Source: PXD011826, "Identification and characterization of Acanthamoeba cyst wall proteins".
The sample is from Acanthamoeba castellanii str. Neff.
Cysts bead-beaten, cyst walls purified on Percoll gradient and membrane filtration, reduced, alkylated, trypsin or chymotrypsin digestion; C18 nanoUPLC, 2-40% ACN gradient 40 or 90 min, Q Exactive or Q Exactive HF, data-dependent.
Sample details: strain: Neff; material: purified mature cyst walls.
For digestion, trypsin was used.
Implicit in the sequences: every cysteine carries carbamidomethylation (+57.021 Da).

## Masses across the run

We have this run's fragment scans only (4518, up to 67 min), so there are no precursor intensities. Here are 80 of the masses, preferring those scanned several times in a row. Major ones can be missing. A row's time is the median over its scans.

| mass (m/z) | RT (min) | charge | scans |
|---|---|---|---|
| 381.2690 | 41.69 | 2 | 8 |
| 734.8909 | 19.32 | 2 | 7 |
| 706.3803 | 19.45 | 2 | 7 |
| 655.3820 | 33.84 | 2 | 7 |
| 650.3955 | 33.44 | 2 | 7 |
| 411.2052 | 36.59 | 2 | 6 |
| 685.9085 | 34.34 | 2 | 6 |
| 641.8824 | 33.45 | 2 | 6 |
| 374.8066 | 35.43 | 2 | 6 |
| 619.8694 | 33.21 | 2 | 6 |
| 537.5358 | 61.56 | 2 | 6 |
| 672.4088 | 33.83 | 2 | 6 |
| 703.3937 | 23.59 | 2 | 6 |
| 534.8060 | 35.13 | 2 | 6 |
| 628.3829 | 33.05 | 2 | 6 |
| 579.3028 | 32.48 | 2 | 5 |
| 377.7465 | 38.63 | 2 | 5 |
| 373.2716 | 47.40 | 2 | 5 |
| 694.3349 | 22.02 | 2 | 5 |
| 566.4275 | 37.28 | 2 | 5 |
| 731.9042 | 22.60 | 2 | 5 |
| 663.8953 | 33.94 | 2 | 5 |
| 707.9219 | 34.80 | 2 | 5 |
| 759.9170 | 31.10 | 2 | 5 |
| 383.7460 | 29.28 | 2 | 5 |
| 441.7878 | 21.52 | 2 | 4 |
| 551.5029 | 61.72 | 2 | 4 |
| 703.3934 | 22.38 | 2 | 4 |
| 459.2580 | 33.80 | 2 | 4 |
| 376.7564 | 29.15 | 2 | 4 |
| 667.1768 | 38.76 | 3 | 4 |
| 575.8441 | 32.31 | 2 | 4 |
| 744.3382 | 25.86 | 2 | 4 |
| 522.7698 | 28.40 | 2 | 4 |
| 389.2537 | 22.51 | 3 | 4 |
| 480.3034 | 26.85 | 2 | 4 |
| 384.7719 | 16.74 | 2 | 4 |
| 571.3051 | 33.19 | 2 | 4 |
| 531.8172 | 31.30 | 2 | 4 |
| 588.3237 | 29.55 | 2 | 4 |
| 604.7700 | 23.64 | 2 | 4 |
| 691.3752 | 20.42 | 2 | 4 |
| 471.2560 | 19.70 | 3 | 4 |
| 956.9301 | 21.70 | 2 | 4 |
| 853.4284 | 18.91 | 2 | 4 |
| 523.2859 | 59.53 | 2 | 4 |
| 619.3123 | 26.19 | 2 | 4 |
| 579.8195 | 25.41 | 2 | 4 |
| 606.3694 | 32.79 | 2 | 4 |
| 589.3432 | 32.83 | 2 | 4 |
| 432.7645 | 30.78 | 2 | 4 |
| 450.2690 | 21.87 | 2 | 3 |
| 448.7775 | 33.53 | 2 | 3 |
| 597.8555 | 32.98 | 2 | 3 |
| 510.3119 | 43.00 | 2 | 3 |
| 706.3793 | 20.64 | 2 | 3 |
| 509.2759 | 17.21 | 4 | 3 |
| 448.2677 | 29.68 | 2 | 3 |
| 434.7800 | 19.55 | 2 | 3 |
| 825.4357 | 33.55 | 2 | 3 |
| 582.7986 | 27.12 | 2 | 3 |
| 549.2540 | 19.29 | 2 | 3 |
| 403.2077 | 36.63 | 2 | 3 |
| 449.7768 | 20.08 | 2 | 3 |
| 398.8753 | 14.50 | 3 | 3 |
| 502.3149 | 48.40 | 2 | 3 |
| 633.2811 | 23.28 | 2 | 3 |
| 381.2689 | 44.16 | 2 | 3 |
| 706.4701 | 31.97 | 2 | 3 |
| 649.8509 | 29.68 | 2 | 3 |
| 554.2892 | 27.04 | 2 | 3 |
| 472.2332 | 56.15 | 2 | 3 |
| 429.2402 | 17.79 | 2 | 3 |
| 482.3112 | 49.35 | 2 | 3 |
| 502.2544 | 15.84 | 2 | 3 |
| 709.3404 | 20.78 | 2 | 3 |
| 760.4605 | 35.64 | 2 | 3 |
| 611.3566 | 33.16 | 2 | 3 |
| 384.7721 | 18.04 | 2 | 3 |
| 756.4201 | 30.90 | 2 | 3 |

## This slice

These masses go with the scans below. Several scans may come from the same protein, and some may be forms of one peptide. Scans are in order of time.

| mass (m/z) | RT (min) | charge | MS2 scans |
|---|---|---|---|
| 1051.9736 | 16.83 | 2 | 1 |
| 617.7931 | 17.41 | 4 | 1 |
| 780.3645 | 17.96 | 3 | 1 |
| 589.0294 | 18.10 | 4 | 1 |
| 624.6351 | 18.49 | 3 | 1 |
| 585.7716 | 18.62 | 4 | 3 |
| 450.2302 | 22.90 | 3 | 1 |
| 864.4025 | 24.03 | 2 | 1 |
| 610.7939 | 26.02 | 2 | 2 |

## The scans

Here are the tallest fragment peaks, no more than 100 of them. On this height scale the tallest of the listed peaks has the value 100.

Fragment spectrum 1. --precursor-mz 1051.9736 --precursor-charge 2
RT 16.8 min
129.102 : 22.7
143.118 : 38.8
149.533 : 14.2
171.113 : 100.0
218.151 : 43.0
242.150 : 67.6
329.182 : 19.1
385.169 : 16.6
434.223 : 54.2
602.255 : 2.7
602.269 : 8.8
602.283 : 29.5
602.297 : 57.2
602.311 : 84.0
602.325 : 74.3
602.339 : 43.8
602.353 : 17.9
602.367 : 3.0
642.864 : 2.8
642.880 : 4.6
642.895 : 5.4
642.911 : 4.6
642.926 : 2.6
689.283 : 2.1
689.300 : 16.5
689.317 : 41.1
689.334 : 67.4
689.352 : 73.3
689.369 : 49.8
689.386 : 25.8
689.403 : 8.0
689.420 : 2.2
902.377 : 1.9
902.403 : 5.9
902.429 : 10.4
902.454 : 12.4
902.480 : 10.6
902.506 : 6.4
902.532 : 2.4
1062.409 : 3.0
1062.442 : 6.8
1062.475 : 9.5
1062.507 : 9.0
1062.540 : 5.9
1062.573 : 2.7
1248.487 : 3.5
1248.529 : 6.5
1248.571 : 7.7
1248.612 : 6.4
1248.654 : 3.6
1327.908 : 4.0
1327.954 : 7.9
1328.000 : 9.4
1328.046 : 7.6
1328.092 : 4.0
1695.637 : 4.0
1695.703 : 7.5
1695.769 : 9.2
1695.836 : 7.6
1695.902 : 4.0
Peak annotations: 218.151 [y2]; 434.223 [y4]; 602.311 [y6]; 689.352 [y7]; 902.454 [y9]; 1062.475 [y10]; 171.113 [b2]; 242.150 [b3]; 129.102 [y1-H2O]; 329.182 [y3-H2O]; 143.118 [a2]; 385.169 [internal PASE]
Sequence: AVAAGNEDQNACNVSPASEAK
How sure: highly likely, 90%
Other candidates: n/a
From: Peptidase S8 and S53 subtilisin kexin sedolisin, putative (ACA1_223330, L8GSQ9)

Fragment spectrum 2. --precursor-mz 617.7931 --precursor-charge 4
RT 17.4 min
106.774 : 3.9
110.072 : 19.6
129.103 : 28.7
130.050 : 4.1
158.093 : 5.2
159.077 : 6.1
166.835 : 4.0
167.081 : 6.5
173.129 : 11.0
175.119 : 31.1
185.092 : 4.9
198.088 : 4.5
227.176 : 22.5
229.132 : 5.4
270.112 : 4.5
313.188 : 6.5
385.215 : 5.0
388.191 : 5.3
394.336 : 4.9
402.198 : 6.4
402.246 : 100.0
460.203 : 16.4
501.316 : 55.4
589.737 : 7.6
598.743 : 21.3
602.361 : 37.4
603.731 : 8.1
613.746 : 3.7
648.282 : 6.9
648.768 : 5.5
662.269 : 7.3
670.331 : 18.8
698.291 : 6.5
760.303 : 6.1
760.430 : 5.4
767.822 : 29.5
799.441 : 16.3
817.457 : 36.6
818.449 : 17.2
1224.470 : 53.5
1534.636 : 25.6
Peak annotations: 175.119 [y1]; 402.246 [y4]; 501.316 [y5]; 602.361 [y6]; 760.430 [y8]; 817.457 [y9]; 670.331 [y21+++]; 460.203 [b4]; 1224.470 [b11]; 662.269 [b12++]; 158.093 [y1-NH3]; 229.132 [y2-NH3]; 385.215 [y4-NH3]; 799.441 [y9-H2O]; 603.731 [b11-H2O++]; 1534.636 [b15-H2O]; 767.822 [b15-H2O++]; 159.077 [internal GT]; 110.072 [H immonium]
Sequence: KDTDCN(deam)GHGTHVAGTVGGTTVGVAR
How sure: more likely than not, 80%
Other candidates: n/a
From: Peptidase S8 and S53 subtilisin kexin sedolisin, putative (ACA1_223330, L8GSQ9), if the peptide is right

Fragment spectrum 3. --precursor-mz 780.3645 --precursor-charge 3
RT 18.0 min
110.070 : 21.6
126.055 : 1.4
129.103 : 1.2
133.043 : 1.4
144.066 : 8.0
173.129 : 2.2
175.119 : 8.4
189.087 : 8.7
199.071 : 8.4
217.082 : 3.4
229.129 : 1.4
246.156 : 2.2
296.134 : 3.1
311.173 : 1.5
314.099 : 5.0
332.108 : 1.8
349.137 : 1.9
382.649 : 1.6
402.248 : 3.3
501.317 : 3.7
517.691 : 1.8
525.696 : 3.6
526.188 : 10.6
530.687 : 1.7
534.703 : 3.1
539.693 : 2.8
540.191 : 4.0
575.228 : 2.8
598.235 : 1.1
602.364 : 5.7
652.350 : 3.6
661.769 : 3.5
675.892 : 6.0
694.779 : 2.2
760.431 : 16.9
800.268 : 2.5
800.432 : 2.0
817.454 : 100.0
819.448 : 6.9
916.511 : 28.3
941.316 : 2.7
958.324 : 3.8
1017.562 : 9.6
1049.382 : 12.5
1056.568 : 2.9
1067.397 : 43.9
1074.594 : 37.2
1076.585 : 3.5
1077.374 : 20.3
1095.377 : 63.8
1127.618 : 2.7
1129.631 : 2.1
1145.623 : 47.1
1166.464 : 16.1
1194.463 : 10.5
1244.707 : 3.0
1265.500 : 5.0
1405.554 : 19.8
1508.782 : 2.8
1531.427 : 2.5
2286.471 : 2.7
Peak annotations: 175.119 [y1]; 246.156 [y2]; 402.248 [y4]; 501.317 [y5]; 602.364 [y6]; 760.431 [y8]; 817.454 [y9]; 916.511 [y10]; 1017.562 [y11]; 1074.594 [y12]; 1145.623 [y13]; 1244.707 [y14]; 217.082 [b2]; 332.108 [b3]; 800.268 [b7]; 958.324 [b9]; 1095.377 [b10]; 1194.463 [b11]; 1265.500 [b12]; 661.769 [b13++]; 229.129 [y2-NH3]; 800.432 [y9-NH3]; 1056.568 [y12-H2O]; 1127.618 [y13-H2O]; 199.071 [b2-H2O]; 314.099 [b3-H2O]; 941.316 [b9-NH3]; 1077.374 [b10-H2O]; 539.693 [b10-NH3++]; 1405.554 [b14-H2O]; 189.087 [a2]; 1067.397 [a10]; 1166.464 [a11]; 296.134 [internal HGT]; 110.070 [H immonium]; 133.043 [C(cam) immonium]
Sequence: DTDCNGHGTHVAGTVGGTTVGVAR
How sure: almost certain, 99%
Other candidates: n/a
From: Peptidase S8 and S53 subtilisin kexin sedolisin, putative (ACA1_223330, L8GSQ9)

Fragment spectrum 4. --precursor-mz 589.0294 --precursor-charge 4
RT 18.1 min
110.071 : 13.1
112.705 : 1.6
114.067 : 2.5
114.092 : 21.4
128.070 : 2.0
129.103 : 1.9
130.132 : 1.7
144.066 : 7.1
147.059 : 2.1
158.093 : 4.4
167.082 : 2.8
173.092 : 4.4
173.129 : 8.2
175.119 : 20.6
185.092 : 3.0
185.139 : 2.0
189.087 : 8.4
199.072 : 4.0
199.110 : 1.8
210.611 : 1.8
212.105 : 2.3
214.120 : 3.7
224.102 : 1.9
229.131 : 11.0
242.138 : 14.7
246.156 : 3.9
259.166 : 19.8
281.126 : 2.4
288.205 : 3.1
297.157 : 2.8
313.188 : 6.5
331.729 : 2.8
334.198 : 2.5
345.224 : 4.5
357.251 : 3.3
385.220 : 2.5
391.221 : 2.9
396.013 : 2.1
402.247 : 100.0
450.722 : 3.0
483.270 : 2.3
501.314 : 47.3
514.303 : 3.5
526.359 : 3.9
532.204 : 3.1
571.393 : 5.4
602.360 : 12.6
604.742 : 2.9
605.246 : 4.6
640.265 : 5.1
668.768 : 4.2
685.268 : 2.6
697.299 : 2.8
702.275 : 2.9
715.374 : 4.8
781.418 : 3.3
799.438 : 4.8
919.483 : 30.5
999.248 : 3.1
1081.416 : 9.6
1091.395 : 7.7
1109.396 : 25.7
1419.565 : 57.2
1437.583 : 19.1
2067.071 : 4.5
Peak annotations: no assignments
Sequence: no reliable match

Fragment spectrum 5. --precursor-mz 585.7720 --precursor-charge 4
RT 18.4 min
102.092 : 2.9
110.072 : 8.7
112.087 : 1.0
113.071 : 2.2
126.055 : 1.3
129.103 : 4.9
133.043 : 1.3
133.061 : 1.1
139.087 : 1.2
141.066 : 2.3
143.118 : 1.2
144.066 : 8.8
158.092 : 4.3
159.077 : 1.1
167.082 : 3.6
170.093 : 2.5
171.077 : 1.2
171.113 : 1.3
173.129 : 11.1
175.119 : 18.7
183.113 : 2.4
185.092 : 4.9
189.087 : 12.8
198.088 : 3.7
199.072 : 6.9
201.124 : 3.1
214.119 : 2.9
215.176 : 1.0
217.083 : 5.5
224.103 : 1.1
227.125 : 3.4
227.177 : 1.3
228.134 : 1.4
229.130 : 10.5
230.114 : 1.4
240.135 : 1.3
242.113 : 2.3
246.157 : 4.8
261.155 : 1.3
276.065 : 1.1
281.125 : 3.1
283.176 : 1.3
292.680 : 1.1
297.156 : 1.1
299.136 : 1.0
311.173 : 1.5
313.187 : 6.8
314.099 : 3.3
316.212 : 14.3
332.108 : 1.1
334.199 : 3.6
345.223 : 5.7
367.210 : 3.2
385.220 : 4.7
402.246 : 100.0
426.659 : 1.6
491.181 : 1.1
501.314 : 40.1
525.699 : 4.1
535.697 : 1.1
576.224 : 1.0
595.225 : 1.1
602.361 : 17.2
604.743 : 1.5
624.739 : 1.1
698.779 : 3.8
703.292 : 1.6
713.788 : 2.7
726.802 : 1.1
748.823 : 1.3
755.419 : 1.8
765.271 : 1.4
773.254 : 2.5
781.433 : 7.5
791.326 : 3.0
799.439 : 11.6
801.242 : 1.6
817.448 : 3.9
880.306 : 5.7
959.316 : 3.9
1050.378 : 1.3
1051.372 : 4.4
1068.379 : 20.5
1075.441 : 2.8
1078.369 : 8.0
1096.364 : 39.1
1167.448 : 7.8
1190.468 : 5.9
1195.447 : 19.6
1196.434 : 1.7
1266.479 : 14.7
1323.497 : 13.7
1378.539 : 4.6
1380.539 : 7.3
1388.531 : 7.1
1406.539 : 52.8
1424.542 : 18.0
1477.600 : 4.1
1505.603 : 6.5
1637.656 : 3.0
Compared with scan 3, the neutral mass is about 0.99 Da heavier. The peaks in common include scan 3's b2, b3, y1, y2, y4, y5, y6 and y9. Shifted by that mass: that scan's b7 to 801.242, b9 to 959.316, b10 to 1096.364, b11 to 1195.447, b12 to 1266.479.
Peak annotations: 175.119 [y1]; 246.157 [y2]; 345.223 [y3]; 402.246 [y4]; 501.314 [y5]; 602.361 [y6]; 817.448 [y9]; 217.083 [b2]; 332.108 [b3]; 801.242 [b7]; 959.316 [b9]; 1096.364 [b10]; 1195.447 [b11]; 1266.479 [b12]; 1323.497 [b13]; 1424.542 [b14]; 1637.656 [b17]; 158.092 [y1-NH3]; 229.130 [y2-NH3]; 385.220 [y4-NH3]; 292.680 [y6-H2O++]; 799.439 [y9-H2O]; 199.072 [b2-H2O]; 314.099 [b3-H2O]; 1078.369 [b10-H2O]; 624.739 [b12-H2O++]; 1406.539 [b14-H2O]; 1505.603 [b15-H2O]; 189.087 [a2]; 773.254 [a7]; 1068.379 [a10]; 1167.448 [a11]; 141.066 [internal GT-H2O]; 143.118 [internal VA-CO]; 159.077 [internal GT]; 171.113 [internal VA]; 173.129 [internal TV-CO]; 183.113 [internal TV-H2O]; 201.124 [internal TV]; 214.119 [internal VGG]; 228.134 [internal VAG]; 230.114 [internal AGT]; 276.065 [internal DC]; 110.072 [H immonium]; 112.087 [R-NH3 immonium]; 133.043 [C(cam) immonium]
Sequence: DTDCN(deam)GHGTHVAGTVGGTTVGVAR
How sure: highly likely, 95%
Other candidates: n/a
From: Peptidase S8 and S53 subtilisin kexin sedolisin, putative (ACA1_223330, L8GSQ9)

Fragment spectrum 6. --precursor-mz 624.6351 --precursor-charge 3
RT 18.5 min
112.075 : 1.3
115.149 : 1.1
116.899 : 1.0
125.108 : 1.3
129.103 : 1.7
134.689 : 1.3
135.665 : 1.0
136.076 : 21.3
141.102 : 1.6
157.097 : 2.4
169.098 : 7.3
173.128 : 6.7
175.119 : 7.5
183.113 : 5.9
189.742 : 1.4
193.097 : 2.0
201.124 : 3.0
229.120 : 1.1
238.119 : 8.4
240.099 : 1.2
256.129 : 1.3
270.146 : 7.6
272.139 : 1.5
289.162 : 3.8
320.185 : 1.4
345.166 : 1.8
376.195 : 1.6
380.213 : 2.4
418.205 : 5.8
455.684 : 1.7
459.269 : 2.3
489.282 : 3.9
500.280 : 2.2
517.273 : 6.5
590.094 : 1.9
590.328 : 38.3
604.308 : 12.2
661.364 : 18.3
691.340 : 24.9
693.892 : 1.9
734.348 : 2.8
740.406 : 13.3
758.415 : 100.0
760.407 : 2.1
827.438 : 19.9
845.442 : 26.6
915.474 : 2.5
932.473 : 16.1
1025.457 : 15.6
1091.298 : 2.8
Peak annotations: 175.119 [y1]; 289.162 [y2]; 418.205 [y3]; 517.273 [y4]; 604.308 [y5]; 691.340 [y6]; 1025.457 [y10]; 500.280 [b5]; 734.348 [b7]; 272.139 [y2-NH3]; 136.076 [Y immonium]
Sequence: KSVANM(ox)SLGGGYSSVENR
How sure: almost certain, 99%
Other candidates: n/a
From: Peptidase S8 and S53 subtilisin kexin sedolisin, putative (ACA1_223330, L8GSQ9)

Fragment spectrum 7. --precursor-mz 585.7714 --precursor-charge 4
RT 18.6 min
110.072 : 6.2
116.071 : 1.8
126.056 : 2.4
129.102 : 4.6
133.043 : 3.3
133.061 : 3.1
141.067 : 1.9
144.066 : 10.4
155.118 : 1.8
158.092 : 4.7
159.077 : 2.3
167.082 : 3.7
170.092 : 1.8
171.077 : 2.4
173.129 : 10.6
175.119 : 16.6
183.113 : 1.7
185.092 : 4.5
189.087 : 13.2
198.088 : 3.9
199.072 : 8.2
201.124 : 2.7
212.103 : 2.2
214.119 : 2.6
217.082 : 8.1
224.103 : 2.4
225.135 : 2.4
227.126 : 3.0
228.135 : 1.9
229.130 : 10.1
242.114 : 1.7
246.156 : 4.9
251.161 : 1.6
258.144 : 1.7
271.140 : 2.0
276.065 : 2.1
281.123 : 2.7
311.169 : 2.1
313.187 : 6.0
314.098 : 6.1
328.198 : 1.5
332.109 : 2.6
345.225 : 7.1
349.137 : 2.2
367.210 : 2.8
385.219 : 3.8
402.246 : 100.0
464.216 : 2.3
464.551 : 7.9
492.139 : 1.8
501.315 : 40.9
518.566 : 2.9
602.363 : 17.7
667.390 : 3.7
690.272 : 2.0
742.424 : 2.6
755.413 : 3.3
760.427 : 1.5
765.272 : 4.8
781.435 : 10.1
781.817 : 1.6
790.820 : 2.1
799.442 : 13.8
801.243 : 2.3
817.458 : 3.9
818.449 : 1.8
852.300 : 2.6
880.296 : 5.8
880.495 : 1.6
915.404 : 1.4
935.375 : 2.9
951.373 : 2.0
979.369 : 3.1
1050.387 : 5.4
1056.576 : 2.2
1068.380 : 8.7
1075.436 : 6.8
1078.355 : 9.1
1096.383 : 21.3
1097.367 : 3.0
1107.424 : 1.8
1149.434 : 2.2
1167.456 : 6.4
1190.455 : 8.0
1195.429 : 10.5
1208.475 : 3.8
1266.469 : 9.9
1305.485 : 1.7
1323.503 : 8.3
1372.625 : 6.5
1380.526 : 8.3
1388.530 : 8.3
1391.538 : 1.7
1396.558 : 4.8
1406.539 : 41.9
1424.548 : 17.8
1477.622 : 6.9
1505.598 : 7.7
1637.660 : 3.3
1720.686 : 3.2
The same precursor as scan 5 and at about the same time. Recurring here: scan 5's b17, y1, y2, y3, y4, y5, y6 and y9.
Peak annotations: 175.119 [y1]; 246.156 [y2]; 345.225 [y3]; 402.246 [y4]; 501.315 [y5]; 251.161 [y5++]; 602.363 [y6]; 760.427 [y8]; 817.458 [y9]; 217.082 [b2]; 332.109 [b3]; 492.139 [b4]; 801.243 [b7]; 1096.383 [b10]; 1323.503 [b13]; 1424.548 [b14]; 790.820 [b16++]; 1637.660 [b17]; 158.092 [y1-NH3]; 229.130 [y2-NH3]; 328.198 [y3-NH3]; 385.219 [y4-NH3]; 742.424 [y8-H2O]; 799.442 [y9-H2O]; 1056.576 [y12-H2O]; 199.072 [b2-H2O]; 314.098 [b3-H2O]; 1078.355 [b10-H2O]; 1305.485 [b13-H2O]; 1406.539 [b14-H2O]; 1505.598 [b15-H2O]; 781.817 [b16-H2O++]; 1720.686 [b18-H2O]; 189.087 [a2]; 1068.380 [a10]; 1396.558 [a14]; 141.067 [internal GT-H2O]; 159.077 [internal GT]; 173.129 [internal TV-CO]; 183.113 [internal TV-H2O]; 201.124 [internal TV]; 214.119 [internal VGG]; 228.135 [internal VAG]; 258.144 [internal GTV]; 276.065 [internal DC]; 110.072 [H immonium]; 133.043 [C(cam) immonium]
Sequence: DTDCN(deam)GHGTHVAGTVGGTTVGVAR
How sure: highly likely, 95%
Other candidates: n/a
From: Peptidase S8 and S53 subtilisin kexin sedolisin, putative (ACA1_223330, L8GSQ9)

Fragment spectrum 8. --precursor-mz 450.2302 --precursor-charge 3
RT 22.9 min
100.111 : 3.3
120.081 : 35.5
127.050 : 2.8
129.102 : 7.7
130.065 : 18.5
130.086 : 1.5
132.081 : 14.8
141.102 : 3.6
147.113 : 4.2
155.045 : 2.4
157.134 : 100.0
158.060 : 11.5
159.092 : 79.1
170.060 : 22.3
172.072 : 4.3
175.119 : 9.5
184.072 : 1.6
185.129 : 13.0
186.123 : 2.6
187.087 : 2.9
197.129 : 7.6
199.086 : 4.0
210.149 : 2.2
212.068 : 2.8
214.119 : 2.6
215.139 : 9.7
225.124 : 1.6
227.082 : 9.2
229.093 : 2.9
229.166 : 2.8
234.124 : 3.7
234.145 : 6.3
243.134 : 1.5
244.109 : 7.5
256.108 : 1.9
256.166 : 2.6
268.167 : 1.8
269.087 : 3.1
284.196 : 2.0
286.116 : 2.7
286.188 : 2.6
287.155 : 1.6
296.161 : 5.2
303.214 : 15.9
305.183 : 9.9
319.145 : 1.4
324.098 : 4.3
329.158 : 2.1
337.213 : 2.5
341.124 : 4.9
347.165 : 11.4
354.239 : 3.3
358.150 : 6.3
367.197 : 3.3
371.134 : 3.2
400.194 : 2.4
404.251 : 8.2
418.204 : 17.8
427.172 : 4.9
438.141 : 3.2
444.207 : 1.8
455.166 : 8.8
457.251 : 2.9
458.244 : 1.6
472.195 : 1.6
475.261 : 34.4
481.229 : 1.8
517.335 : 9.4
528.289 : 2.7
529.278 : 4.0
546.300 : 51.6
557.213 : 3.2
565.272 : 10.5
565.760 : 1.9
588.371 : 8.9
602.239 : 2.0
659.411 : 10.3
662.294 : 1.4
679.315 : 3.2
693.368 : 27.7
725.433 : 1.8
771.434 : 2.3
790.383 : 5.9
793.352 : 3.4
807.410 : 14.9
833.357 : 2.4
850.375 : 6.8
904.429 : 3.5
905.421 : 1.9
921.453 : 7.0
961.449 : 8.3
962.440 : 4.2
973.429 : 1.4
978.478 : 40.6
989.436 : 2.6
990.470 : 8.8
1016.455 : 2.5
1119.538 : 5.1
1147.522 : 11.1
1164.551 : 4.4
Peak annotations: 147.113 [y1]; 303.214 [y2]; 475.261 [y4]; 546.300 [y5]; 693.368 [y6]; 807.410 [y7]; 921.453 [y8]; 978.478 [y9]; 1164.551 [y10]; 185.129 [b2]; 129.102 [y1-H2O]; 130.086 [y1-NH3]; 286.188 [y2-NH3]; 457.251 [y4-H2O]; 528.289 [y5-H2O]; 529.278 [y5-NH3]; 790.383 [y7-NH3]; 904.429 [y8-NH3]; 961.449 [y9-NH3]; 481.229 [y9-NH3++]; 1147.522 [y10-NH3]; 157.134 [a2]; 172.072 [internal GN]; 229.093 [internal NN]; 244.109 [internal WG]; 286.116 [internal GNN]; 329.158 [internal GDR]; 358.150 [internal WGN]; 400.194 [internal AGDR]; 472.195 [internal WGNN]; 120.081 [F immonium]; 159.092 [W immonium]
Sequence: AIWGNNFAGDRK
How sure: almost certain, 99%
Other candidates: n/a
From: Peptidase S8 and S53 subtilisin kexin sedolisin, putative (ACA1_223330, L8GSQ9)

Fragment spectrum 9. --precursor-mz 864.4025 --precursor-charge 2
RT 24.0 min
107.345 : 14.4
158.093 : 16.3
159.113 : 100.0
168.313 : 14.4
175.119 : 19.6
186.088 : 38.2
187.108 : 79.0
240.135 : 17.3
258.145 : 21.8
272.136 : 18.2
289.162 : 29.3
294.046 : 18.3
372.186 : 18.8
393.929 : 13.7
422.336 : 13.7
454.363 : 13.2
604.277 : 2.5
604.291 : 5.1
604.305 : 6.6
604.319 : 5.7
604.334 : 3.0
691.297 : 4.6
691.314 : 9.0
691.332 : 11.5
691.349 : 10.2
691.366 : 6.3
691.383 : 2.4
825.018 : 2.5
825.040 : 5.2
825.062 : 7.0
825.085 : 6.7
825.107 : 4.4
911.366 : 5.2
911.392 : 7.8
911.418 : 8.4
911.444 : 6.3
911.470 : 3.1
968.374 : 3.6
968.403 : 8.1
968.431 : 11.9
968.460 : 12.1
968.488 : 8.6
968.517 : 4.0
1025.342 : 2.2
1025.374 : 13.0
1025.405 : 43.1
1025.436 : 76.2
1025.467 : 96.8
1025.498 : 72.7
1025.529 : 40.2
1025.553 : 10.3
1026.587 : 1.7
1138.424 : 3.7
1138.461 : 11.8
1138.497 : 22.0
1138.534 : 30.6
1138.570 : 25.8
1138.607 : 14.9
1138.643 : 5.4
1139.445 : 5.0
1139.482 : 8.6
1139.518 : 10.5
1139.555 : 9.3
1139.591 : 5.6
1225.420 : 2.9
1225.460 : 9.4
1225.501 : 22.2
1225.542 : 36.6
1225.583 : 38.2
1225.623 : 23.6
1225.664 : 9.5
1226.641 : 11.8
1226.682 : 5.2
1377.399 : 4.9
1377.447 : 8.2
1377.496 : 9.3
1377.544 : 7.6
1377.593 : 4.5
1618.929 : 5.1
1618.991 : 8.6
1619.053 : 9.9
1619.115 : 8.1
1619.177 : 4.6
Compared with scan 6, this peptide measures about 144.09 Da lighter. Shared peaks include scan 6's y1, y2, y5, y6 and y10.
Peak annotations: 175.119 [y1]; 289.162 [y2]; 604.305 [y5]; 691.332 [y6]; 911.418 [y8]; 968.431 [y9]; 1025.467 [y10]; 1138.534 [y11]; 1225.583 [y12]; 187.108 [b2]; 258.145 [b3]; 372.186 [b4]; 158.093 [y1-NH3]; 272.136 [y2-NH3]; 604.291 [y12-H2O++]; 240.135 [b3-H2O]; 159.113 [a2]
Sequence: SVANMSLGGGYSSVENR
How sure: almost certain, 99%
Other candidates: n/a
From: Peptidase S8 and S53 subtilisin kexin sedolisin, putative (ACA1_223330, L8GSQ9)

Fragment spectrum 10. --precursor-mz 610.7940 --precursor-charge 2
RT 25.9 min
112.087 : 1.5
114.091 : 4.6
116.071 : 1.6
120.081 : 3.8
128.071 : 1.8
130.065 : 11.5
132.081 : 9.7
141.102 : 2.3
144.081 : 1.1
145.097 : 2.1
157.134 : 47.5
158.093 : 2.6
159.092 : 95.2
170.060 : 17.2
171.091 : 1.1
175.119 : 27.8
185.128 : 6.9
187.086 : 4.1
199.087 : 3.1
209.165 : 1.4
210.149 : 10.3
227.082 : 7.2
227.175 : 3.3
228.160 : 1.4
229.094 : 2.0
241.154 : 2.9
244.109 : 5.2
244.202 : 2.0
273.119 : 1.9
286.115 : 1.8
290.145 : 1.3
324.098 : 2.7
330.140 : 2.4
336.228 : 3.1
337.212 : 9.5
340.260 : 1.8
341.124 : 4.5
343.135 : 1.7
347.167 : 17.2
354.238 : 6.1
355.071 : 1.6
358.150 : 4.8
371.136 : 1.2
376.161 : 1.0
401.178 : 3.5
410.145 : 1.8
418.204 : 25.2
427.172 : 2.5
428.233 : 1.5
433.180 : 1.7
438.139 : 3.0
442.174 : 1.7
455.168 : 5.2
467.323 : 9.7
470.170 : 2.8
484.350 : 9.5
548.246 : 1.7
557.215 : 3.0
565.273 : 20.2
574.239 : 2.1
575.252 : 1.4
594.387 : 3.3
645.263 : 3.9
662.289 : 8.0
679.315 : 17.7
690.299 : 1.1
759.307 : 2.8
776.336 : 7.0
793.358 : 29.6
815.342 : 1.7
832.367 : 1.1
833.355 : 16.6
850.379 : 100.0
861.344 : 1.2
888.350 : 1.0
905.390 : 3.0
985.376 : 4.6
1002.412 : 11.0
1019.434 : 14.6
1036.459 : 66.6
Against scan 8, this peptide measures about 128.10 Da lighter. Recurring here: that scan's b2. Moved by the same mass: scan 8's y2 to 175.119 (y1 here), y4 to 347.167 (y3 here), y5 to 418.204 (y4 here), y6 to 565.273 (y5 here), y7 to 679.315 (y6 here).
Peak annotations: 175.119 [y1]; 290.145 [y2]; 347.167 [y3]; 418.204 [y4]; 565.273 [y5]; 679.315 [y6]; 793.358 [y7]; 850.379 [y8]; 1036.459 [y9]; 185.128 [b2]; 428.233 [b4]; 158.093 [y1-NH3]; 273.119 [y2-NH3]; 330.140 [y3-NH3]; 401.178 [y4-NH3]; 548.246 [y5-NH3]; 662.289 [y6-NH3]; 776.336 [y7-NH3]; 832.367 [y8-H2O]; 833.355 [y8-NH3]; 1019.434 [y9-NH3]; 157.134 [a2]; 229.094 [internal NN]; 244.109 [internal WG]; 286.115 [internal GNN]; 358.150 [internal WGN]; 376.161 [internal NNF]; 433.180 [internal GNNF]; 112.087 [R-NH3 immonium]; 120.081 [F immonium]; 159.092 [W immonium]
Sequence: AIWGNNFAGDR
How sure: almost certain, 99%
Other candidates: n/a
From: Peptidase S8 and S53 subtilisin kexin sedolisin, putative (ACA1_223330, L8GSQ9)

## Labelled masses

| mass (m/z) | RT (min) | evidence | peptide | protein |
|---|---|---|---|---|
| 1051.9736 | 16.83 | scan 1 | AVAAGNEDQNACNVSPASEAK | Peptidase S8 and S53 subtilisin kexin sedolisin, putative (L8GSQ9) |
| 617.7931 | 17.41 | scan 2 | KDTDCN(deam)GHGTHVAGTVGGTTVGVAR (uncertain) | Peptidase S8 and S53 subtilisin kexin sedolisin, putative (L8GSQ9), if the peptide is right |
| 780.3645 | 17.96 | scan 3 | DTDCNGHGTHVAGTVGGTTVGVAR | Peptidase S8 and S53 subtilisin kexin sedolisin, putative (L8GSQ9) |
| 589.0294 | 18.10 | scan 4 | not assigned | - |
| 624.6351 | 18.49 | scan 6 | KSVANM(ox)SLGGGYSSVENR | Peptidase S8 and S53 subtilisin kexin sedolisin, putative (L8GSQ9) |
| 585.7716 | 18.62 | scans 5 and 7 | DTDCN(deam)GHGTHVAGTVGGTTVGVAR | Peptidase S8 and S53 subtilisin kexin sedolisin, putative (L8GSQ9) |
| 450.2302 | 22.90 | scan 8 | AIWGNNFAGDRK | Peptidase S8 and S53 subtilisin kexin sedolisin, putative (L8GSQ9) |
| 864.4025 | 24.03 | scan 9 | SVANMSLGGGYSSVENR | Peptidase S8 and S53 subtilisin kexin sedolisin, putative (L8GSQ9) |
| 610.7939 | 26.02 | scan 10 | AIWGNNFAGDR | Peptidase S8 and S53 subtilisin kexin sedolisin, putative (L8GSQ9) |

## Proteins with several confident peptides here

- Scans 1, 3, 5, 6, 7, 8, 9 and 10: 6 peptides of Peptidase S8 and S53 subtilisin kexin sedolisin, putative (ACA1_223330, L8GSQ9). These scans cover residues 183-218, 256-273 and 286-306 of its 423 residues. Scan 2 may belong here too.